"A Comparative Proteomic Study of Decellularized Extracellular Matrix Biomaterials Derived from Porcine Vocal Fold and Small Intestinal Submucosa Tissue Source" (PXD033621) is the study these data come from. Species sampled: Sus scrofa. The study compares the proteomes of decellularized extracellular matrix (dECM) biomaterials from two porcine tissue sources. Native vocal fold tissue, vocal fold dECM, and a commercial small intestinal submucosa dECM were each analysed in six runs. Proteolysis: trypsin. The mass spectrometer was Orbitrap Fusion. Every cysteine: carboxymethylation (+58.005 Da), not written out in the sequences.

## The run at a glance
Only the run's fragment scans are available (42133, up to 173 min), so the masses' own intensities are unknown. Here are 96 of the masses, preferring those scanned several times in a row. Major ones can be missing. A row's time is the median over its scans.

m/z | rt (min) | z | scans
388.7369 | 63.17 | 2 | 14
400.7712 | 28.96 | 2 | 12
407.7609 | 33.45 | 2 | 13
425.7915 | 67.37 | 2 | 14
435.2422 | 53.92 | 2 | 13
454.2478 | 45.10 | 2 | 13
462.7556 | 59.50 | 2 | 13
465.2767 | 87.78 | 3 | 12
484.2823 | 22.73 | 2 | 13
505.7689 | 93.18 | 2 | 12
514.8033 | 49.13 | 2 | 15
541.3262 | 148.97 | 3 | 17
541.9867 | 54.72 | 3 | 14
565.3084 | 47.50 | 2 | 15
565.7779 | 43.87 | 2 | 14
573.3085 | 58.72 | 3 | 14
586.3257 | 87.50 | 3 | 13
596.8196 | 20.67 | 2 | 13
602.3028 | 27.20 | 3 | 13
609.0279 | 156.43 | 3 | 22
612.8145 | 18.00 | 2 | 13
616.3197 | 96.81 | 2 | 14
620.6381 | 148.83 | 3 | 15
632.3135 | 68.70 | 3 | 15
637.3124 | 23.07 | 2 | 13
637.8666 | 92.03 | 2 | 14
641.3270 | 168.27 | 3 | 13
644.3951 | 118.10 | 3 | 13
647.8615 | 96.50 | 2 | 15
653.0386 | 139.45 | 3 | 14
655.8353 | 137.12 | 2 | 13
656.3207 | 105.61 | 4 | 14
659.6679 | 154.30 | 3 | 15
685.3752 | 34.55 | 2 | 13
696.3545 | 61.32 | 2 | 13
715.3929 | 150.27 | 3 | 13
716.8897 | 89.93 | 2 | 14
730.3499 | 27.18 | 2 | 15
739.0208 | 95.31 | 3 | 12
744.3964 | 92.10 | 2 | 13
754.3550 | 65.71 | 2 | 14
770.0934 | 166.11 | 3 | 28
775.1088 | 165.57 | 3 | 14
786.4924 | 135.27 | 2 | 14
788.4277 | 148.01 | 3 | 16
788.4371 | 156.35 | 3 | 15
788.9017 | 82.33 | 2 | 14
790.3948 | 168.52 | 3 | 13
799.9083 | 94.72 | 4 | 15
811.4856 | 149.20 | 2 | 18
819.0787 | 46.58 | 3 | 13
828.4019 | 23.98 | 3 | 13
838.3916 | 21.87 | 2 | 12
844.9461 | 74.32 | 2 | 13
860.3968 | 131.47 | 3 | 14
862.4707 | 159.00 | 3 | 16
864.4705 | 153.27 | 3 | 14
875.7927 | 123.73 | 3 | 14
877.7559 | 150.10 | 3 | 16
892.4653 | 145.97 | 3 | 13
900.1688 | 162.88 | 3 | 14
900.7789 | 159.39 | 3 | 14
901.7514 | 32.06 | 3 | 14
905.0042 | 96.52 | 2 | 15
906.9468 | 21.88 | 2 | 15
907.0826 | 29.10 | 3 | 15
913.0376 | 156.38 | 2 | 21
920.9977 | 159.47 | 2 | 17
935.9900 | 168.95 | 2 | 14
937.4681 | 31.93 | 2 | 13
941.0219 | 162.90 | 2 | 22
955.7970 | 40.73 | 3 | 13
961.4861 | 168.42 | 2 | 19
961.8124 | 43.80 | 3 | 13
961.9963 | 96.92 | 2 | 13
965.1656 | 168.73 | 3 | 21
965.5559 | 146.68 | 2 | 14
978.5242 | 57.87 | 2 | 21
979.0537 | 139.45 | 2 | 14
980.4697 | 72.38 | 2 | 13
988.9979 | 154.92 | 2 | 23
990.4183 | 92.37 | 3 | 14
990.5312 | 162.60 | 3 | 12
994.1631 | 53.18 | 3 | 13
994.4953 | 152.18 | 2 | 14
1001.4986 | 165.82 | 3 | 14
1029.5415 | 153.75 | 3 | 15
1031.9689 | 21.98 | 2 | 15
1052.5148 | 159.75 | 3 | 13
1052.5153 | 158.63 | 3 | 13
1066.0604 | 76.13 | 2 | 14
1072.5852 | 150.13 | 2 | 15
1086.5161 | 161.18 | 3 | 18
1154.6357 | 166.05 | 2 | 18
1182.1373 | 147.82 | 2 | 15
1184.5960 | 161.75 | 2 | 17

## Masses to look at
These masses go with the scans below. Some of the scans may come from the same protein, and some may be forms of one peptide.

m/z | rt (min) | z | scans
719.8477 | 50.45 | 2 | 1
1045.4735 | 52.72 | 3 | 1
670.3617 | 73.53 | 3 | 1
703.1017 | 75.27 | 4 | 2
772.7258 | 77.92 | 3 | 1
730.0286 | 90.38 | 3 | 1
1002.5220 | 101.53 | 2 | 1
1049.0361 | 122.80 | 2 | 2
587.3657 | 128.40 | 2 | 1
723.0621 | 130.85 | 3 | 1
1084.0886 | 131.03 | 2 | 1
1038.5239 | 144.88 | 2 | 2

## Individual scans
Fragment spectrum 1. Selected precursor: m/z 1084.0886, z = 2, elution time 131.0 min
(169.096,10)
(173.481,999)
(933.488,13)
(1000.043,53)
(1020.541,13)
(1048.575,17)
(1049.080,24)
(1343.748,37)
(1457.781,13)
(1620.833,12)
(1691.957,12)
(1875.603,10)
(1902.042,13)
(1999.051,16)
Interpretation: APPPIAYNPLLSPFFPQAAR
Chance of being right: 90%
Source protein: Synaptopodin 2-like protein (A0A480SCG7)
What each peak is: 1000.043 y18(2+); 1343.748 y12; 1049.080 y19(2+) isotope; 1048.575 y19(2+); 1999.051 y18; 1902.042 y17; 1020.541 y9; 933.488 y8; 1457.781 y13; 1620.833 y14; 169.096 b2

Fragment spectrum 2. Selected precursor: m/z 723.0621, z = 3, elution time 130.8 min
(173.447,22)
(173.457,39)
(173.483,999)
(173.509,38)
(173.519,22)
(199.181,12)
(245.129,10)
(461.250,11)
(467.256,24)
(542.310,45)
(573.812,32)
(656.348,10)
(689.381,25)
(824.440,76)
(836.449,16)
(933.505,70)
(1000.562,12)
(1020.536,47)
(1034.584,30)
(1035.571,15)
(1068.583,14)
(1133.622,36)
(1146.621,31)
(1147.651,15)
Interpretation: APPPIAYNPLLSPFFPQAAR
Chance of being right: 90%
Source protein: Synaptopodin 2-like protein (A0A480SCG7)
What each peak is: 824.440 b8; 933.505 y8; 1020.536 y9; 542.310 y5; 1133.622 y10; 1034.584 b10; 689.381 y6; 467.256 y8(2+); 836.449 y7; 656.348 int. PPIAYN

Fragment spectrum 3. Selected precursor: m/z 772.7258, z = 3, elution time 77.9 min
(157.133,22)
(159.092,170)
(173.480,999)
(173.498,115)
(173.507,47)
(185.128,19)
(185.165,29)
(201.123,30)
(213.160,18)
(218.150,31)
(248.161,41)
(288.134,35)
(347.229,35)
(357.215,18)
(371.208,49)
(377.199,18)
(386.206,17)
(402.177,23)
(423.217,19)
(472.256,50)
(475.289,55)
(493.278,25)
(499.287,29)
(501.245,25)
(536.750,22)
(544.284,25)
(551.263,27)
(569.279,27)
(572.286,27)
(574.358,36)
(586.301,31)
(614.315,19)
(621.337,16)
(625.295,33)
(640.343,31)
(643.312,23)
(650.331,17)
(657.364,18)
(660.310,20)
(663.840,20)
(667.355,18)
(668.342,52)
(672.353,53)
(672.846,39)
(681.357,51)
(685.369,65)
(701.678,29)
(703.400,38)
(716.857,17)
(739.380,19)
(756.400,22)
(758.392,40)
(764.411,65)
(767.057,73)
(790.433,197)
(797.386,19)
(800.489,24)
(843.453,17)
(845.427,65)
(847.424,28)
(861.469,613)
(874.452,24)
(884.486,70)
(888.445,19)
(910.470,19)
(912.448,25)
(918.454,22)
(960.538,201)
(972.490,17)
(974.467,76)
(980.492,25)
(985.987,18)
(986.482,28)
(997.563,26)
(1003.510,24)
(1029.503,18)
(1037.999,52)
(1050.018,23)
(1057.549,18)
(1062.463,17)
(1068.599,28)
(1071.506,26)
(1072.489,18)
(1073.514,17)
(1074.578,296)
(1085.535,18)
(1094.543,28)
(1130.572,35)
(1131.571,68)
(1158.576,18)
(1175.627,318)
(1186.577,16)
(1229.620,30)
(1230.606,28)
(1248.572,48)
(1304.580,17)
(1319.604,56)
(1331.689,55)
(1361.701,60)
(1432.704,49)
Interpretation: KIDGQQTIIACIESHQFQAK
Chance of being right: 99%
Source protein: F-actin-capping protein subunit alpha-2 (CAPZA2, Q29221)
What each peak is: 974.467 y8; 767.057 p-NH3(3+); 884.486 b8; 845.427 y7; 1319.604 y11; 1037.999 y18(2+); 1432.704 y12; 1248.572 y10; 758.392 y6; 218.150 y2; 201.123 y2-NH3; 1229.620 b11; 499.287 b9(2+); 986.482 b17(2+) isotope; 1068.599 b10; 1094.543 y19(2+); 997.563 b9; 912.448 b16(2+); 980.492 y17(2+); 544.284 y9(2+); 493.278 y4; 1050.018 b18(2+); 660.310 y11(2+); 423.217 y7(2+); 985.987 b17(2+); 1029.503 y18-NH3(2+); 1085.535 b19(2+); 377.199 b7-H2O(2+); 357.215 b3; 716.857 y12(2+); 386.206 b7(2+); 621.337 y5

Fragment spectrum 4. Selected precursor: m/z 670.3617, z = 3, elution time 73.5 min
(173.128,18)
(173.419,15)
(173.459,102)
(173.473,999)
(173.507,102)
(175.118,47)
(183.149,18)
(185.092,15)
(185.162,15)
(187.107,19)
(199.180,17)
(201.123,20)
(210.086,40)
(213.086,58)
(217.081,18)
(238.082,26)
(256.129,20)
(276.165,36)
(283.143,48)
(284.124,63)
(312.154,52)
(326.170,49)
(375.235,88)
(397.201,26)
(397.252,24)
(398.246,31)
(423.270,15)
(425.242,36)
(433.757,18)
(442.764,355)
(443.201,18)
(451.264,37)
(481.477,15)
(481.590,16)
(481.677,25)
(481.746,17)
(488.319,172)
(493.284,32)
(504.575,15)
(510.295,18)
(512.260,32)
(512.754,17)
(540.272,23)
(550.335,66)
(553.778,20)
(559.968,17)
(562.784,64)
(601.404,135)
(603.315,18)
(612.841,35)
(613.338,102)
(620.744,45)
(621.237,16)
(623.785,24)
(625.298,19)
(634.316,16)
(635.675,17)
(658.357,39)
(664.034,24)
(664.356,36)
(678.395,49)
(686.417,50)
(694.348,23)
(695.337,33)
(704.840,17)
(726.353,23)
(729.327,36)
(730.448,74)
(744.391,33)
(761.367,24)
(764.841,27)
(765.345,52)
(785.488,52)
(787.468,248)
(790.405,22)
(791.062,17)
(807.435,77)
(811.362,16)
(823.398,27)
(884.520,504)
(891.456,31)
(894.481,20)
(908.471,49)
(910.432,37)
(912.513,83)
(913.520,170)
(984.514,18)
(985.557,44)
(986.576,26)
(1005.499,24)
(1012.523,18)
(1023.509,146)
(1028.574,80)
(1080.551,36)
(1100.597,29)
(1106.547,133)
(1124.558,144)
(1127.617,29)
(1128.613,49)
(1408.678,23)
Interpretation: ISIHVQETDTPGELLVTR selected as M+1
Chance of being right: 90%
Source protein: Myosin light chain kinase 3 (MYLK3, A0A4X1TUB2)
What each peak is: 884.520 y8; 442.764 y8(2+); 787.468 y7; 488.319 y4; 1023.509 b9; 1124.558 b10; 601.404 y5; 1106.547 b10-H2O; 375.235 y3; 807.435 b7; 730.448 y6; 550.335 b5; 562.784 b10(2+); 284.124 int. PGE; 678.395 b6; 175.118 y1; 451.264 b4; 664.356 p-NH3(3+); 276.165 y2; 695.337 b13-H2O(2+); 493.284 y9(2+); 512.260 b9(2+); 891.456 b8-NH3; 1100.597 y10; 1005.499 b9-H2O; 790.405 b7-NH3; 201.123 b2; 553.778 b10-H2O(2+); 256.129 int. TPG; 433.757 y8-H2O(2+); 510.295 int. PGELL; 217.081 int. TD; 173.128 a2; 423.270 a4

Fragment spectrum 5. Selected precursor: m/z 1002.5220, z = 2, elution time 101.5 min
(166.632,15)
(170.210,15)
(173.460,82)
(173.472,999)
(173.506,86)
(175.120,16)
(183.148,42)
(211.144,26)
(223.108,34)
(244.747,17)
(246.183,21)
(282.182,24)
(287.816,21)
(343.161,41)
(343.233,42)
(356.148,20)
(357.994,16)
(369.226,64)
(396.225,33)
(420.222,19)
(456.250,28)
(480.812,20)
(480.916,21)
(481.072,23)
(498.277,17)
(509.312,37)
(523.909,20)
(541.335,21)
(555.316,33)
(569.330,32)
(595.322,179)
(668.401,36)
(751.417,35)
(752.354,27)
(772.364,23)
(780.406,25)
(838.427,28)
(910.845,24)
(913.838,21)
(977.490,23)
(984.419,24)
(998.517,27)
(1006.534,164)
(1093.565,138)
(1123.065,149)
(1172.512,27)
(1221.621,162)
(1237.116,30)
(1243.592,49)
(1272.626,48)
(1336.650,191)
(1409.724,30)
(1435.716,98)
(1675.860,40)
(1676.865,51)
Interpretation: GLLDGLVN(+0.98)GASPSAGVPEPPR
Chance of being right: 99%
Source protein: Synaptopodin 2-like protein (A0A480SCG7)
What each peak is: 1336.650 y14; 595.322 y5; 1006.534 y10; 1221.621 y13; 1093.565 y11; 1435.716 y15; 369.226 y3; 343.161 int. VN(+0.98)GA; 668.401 b7; 751.417 y7; 569.330 b6; 1409.724 b16; 456.250 b5; 998.517 b11; 541.335 a6; 175.120 y1

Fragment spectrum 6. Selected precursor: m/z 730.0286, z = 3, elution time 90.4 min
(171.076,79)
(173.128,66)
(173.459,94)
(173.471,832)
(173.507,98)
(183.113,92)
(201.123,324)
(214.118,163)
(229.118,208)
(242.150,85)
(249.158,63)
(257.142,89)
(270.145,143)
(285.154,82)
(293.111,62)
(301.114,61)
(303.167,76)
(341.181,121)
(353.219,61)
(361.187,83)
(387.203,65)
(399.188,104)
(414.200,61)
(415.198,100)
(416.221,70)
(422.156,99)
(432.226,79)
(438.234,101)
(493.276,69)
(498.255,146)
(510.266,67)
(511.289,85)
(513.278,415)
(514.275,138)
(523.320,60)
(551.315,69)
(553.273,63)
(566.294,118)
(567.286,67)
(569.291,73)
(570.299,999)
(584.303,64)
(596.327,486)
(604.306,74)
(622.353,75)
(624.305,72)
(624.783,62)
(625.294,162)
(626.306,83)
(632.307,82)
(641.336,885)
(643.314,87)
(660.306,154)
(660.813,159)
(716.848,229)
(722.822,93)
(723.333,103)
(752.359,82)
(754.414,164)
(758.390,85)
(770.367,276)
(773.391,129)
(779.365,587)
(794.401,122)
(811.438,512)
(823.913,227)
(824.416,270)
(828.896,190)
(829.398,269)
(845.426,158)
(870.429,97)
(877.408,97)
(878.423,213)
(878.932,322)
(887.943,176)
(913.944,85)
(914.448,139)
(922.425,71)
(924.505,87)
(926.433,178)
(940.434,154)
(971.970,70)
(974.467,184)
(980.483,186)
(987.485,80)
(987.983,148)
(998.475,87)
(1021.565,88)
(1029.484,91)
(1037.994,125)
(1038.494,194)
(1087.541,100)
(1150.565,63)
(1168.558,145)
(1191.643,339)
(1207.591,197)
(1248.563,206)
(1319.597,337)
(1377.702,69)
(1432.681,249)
Compared with scan 3, this peptide measures about 128.09 Da lighter. Recurring here: scan 3's y8, y10, y11, y11(2+), y12, y12(2+), y17(2+) and y18(2+). Shifted by that mass: scan 3's b3 to 229.118 (b2 here).
Interpretation: IDGQQTIIACIESHQFQAK
Chance of being right: 99%
Source protein: F-actin-capping protein subunit alpha-2 (CAPZA2, Q29221)
What each peak is: 1319.597 y11; 201.123 a2; 878.932 y15-H2O(2+); 824.416 y14(2+) isotope; 1432.681 y12; 716.848 y12(2+); 823.913 y14(2+); 229.118 b2; 1248.563 y10; 1038.494 y18(2+) isotope; 980.483 y17(2+); 974.467 y8; 887.943 y15(2+); 625.294 b6-H2O; 660.813 y11(2+) isotope; 845.426 y7; 660.306 y11(2+); 773.391 y13(2+); 1037.994 y18(2+); 1087.541 y9; 1029.484 y18-NH3(2+); 758.390 y6; 604.306 y5-NH3; 971.970 y17-NH3(2+); 493.276 y4; 624.783 y10(2+); 414.200 b4; 301.114 int. DGQ

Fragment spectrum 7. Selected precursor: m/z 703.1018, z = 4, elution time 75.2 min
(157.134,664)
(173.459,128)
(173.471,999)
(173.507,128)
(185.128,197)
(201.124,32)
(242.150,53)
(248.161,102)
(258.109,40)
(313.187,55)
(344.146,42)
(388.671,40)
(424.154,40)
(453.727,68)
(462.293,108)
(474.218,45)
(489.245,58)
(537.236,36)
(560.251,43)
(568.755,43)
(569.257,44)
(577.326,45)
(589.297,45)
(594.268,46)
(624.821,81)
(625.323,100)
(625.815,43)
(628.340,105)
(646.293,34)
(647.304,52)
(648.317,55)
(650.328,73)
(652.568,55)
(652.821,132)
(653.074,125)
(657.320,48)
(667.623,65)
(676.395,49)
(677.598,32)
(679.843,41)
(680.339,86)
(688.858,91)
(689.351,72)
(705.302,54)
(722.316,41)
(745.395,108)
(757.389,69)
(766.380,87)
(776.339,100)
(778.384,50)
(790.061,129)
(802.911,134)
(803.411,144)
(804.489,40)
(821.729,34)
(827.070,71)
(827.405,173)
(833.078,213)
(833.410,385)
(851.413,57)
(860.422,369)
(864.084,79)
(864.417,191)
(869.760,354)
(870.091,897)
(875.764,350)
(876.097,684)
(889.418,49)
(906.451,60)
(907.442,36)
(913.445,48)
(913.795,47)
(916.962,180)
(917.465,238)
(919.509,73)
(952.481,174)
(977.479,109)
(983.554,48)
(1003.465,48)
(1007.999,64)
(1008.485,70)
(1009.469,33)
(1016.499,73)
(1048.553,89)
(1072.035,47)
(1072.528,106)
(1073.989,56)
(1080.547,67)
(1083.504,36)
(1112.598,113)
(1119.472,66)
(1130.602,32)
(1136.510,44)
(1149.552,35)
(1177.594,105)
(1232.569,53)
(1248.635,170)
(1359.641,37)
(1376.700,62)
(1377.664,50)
Interpretation: unknown

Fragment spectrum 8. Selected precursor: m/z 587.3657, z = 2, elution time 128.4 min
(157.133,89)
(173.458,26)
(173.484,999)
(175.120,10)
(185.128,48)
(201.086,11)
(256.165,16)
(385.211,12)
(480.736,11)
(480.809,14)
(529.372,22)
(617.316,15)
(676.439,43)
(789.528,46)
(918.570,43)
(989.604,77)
Interpretation: ALAELFGLLVK
Chance of being right: 99%
Source protein: E3 ubiquitin-protein ligase HUWE1 (HUWE1, A0A4X1V1Y8)
What each peak is: 157.133 a2; 989.604 y9; 185.128 b2; 789.528 y7; 676.439 y6; 918.570 y8; 529.372 y5; 256.165 b3; 385.211 b4

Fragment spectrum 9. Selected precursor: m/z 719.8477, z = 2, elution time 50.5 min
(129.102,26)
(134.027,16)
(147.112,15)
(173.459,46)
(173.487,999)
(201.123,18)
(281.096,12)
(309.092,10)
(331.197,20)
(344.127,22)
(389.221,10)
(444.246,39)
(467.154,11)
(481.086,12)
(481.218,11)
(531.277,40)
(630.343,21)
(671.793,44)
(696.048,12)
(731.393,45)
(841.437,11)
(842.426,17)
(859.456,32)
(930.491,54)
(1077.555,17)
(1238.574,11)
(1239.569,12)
Interpretation: LSCFAQTVSPAEK
Chance of being right: 99%
Source protein: Fascin (FSCN1, A0A4X1TNB7)
What each peak is: 930.491 y9; 731.393 y7; 531.277 y5; 444.246 y4; 859.456 y8; 129.102 y1-H2O; 344.127 b3-H2O; 630.343 y6; 201.123 b2; 842.426 y8-NH3; 1077.555 y10; 147.112 y1; 1239.569 y11 isotope; 1238.574 y11; 841.437 y8-H2O

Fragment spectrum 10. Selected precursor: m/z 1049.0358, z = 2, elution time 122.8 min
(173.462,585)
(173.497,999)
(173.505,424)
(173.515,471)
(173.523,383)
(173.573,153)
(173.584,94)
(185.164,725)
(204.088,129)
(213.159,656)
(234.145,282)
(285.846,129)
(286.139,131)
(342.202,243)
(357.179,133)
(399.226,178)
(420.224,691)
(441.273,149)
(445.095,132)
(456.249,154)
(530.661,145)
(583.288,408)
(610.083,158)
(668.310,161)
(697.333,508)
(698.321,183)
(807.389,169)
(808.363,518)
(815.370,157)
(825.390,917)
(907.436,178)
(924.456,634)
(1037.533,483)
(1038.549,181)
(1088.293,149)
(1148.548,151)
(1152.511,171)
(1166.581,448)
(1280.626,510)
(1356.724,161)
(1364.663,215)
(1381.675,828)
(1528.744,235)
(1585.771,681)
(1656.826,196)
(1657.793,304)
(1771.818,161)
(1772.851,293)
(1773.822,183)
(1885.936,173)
Interpretation: VLLDAGFTNELVQNYWSK
Chance of being right: 99%
Source protein: Voltage-dependent calcium channel subunit alpha-2/delta-1 isoform X4 (A0A480T791)
What each peak is: 825.390 y6; 1381.675 y11; 185.164 a2; 420.224 y3; 1585.771 y13; 213.159 b2; 924.456 y7; 808.363 y6-NH3; 1280.626 y10; 697.333 y5; 1037.533 y8; 1166.581 y9; 583.288 y4; 234.145 y2; 342.202 int. LLD; 1528.744 y12; 1364.663 y11-NH3; 907.436 y7-NH3; 807.389 y6-H2O; 1771.818 y15; 441.273 b4; 357.179 int. NEL

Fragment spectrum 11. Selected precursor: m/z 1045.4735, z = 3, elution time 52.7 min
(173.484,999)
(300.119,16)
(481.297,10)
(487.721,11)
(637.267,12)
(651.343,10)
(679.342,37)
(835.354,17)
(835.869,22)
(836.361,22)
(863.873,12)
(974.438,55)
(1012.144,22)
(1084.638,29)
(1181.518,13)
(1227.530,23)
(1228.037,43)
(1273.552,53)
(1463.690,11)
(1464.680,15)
Interpretation: none found

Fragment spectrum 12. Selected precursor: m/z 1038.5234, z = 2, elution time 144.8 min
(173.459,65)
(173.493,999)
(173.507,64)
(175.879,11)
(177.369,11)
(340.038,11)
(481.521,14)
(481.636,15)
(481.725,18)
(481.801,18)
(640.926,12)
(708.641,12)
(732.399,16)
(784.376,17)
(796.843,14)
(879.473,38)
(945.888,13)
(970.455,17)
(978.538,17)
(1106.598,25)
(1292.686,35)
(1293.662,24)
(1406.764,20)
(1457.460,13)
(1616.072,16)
Interpretation: EEDPSLLWQVFGSATGLAR
Chance of being right: 90%
Source protein: Voltage-dependent calcium channel subunit alpha-2/delta-1 isoform X4 (A0A480T791)
What each peak is: 879.473 y9; 1292.686 y12; 1106.598 y11; 784.376 b7; 978.538 y10; 970.455 b8; 732.399 y8

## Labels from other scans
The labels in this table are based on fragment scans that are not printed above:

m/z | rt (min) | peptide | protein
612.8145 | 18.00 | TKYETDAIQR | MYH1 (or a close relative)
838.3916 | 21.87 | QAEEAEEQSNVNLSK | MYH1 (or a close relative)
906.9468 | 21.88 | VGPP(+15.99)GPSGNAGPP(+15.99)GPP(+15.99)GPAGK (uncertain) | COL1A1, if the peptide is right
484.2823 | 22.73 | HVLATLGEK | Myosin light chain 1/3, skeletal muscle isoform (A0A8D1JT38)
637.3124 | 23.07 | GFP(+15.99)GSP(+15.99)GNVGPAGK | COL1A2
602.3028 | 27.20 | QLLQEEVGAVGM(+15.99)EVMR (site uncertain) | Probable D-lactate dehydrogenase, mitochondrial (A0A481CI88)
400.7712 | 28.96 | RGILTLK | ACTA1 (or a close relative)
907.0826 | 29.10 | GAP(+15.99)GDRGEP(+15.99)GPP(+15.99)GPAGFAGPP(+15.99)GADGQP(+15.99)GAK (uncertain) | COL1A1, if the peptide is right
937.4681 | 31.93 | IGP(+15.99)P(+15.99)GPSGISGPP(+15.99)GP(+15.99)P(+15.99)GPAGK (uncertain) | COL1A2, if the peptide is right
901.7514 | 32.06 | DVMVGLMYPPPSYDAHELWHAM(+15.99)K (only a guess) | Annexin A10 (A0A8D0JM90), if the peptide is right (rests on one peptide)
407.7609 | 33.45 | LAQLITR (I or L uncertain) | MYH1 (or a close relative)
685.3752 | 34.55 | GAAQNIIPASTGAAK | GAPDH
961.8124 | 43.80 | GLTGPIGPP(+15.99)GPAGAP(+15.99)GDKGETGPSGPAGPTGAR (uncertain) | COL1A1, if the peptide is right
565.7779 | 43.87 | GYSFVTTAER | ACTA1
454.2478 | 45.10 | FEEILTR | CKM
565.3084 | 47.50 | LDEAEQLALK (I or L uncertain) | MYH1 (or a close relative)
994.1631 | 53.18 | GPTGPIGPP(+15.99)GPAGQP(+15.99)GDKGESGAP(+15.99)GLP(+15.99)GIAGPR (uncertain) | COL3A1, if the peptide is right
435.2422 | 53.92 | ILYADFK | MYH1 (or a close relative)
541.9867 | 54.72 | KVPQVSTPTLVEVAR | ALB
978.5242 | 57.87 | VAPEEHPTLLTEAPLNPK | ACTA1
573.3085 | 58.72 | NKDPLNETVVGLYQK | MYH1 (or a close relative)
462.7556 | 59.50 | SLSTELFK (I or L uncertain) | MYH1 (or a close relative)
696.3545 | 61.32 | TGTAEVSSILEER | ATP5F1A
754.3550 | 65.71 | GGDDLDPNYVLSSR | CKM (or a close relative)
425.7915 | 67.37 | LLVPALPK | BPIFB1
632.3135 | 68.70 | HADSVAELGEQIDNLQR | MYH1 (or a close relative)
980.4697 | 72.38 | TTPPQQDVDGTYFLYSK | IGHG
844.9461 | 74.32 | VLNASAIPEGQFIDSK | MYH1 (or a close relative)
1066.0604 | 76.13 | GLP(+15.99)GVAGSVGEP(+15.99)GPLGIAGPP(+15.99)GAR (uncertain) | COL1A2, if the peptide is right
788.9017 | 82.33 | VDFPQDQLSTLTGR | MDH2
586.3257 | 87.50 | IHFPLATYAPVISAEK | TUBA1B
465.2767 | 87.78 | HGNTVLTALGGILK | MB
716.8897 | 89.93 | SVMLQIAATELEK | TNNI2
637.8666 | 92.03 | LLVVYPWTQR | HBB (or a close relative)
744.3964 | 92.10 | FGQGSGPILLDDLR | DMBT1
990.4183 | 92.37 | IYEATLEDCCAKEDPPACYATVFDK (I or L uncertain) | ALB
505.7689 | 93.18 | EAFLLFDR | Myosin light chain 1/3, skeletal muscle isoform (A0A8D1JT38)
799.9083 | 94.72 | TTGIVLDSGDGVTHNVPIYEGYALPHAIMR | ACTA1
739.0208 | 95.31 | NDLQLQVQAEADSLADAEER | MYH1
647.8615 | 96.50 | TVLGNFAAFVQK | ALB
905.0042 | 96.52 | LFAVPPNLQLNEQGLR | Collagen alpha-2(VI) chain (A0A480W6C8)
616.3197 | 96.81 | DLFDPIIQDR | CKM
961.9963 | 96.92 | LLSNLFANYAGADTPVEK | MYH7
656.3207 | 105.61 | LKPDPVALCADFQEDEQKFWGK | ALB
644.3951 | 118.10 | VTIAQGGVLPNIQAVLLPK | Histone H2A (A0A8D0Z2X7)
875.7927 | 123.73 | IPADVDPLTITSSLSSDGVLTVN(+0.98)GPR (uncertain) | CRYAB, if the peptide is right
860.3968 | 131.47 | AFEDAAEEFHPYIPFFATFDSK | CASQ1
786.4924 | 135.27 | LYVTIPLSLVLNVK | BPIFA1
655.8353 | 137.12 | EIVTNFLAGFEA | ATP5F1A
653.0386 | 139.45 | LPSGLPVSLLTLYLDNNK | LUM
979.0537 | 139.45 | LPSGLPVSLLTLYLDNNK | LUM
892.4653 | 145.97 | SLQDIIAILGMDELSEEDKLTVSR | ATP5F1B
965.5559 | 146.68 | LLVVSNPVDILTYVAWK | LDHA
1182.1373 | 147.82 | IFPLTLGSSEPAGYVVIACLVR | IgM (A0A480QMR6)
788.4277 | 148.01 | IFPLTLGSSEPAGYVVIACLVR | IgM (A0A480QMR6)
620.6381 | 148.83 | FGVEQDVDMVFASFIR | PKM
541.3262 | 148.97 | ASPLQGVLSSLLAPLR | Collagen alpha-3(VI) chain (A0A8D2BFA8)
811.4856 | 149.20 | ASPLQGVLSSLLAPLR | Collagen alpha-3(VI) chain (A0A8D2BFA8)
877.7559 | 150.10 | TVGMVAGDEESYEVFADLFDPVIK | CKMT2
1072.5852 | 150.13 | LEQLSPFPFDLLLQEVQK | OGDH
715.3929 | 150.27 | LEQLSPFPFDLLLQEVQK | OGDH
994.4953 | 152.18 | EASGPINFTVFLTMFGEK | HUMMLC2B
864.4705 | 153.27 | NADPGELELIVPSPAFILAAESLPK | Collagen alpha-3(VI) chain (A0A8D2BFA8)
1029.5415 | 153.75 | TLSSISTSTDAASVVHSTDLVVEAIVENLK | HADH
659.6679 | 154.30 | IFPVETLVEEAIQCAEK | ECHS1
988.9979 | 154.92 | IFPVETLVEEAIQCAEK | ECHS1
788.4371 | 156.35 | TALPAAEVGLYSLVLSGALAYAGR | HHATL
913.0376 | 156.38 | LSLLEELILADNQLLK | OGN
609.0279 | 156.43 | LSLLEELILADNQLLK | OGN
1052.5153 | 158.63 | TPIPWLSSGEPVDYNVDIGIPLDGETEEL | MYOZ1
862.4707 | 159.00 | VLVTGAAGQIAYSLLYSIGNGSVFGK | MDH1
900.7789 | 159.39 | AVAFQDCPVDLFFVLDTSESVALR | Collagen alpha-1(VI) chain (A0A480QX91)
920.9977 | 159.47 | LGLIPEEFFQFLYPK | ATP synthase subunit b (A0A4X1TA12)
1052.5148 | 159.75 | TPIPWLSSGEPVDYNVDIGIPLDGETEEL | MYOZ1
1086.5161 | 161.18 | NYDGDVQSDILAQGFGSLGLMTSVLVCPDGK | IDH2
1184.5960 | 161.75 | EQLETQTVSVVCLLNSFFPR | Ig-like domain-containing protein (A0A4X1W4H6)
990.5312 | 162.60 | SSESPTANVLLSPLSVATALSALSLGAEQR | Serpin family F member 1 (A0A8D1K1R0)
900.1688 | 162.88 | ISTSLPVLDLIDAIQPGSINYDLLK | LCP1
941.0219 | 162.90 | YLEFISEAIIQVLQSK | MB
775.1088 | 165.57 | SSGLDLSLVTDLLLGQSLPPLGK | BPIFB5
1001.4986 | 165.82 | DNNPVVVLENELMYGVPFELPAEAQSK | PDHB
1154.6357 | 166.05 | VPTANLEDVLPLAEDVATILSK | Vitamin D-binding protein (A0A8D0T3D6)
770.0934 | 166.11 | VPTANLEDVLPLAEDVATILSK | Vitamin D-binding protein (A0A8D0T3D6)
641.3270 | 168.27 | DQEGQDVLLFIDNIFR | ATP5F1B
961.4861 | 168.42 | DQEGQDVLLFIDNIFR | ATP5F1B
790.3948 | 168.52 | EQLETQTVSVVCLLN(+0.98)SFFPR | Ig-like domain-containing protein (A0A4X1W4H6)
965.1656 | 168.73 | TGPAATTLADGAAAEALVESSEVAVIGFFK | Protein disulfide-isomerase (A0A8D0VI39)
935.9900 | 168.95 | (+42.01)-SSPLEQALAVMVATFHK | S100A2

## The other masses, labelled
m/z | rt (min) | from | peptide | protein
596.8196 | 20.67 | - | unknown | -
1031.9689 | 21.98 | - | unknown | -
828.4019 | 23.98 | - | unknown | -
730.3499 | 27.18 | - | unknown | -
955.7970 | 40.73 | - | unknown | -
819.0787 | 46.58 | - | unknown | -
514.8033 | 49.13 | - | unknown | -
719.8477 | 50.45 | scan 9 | LSCFAQTVSPAEK | FSCN1
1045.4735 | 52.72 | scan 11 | unknown | -
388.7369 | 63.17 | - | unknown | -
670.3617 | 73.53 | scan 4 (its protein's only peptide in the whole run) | ISIHVQETDTPGELLVTR selected as M+1 | MYLK3 (rests on one peptide)
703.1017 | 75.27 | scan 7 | unknown | -
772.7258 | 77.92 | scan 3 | KIDGQQTIIACIESHQFQAK | CAPZA2
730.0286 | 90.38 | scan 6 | IDGQQTIIACIESHQFQAK | CAPZA2
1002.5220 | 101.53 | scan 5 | GLLDGLVN(+0.98)GASPSAGVPEPPR | Synaptopodin 2-like protein (A0A480SCG7)
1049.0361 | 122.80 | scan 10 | VLLDAGFTNELVQNYWSK | Voltage-dependent calcium channel subunit alpha-2/delta-1 isoform X4 (A0A480T791)
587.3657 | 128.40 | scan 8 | ALAELFGLLVK | HUWE1
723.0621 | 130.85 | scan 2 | APPPIAYNPLLSPFFPQAAR | Synaptopodin 2-like protein (A0A480SCG7)
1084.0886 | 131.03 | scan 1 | APPPIAYNPLLSPFFPQAAR | Synaptopodin 2-like protein (A0A480SCG7)
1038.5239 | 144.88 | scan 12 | EEDPSLLWQVFGSATGLAR | Voltage-dependent calcium channel subunit alpha-2/delta-1 isoform X4 (A0A480T791)

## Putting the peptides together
- Scans 1, 2 and 5: 2 peptides of Synaptopodin 2-like protein (A0A480SCG7). These scans cover residues 734-754 and 808-827 of its 978 residues.
- Scans 3 and 6: 2 peptides of F-actin-capping protein subunit alpha-2 (CAPZA2, Q29221). These scans cover residues 147-166 of its 286 residues.
- Scans 10 and 12: 2 peptides of Voltage-dependent calcium channel subunit alpha-2/delta-1 isoform X4 (A0A480T791). These scans cover residues 198-216 and 705-722 of its 1103 residues.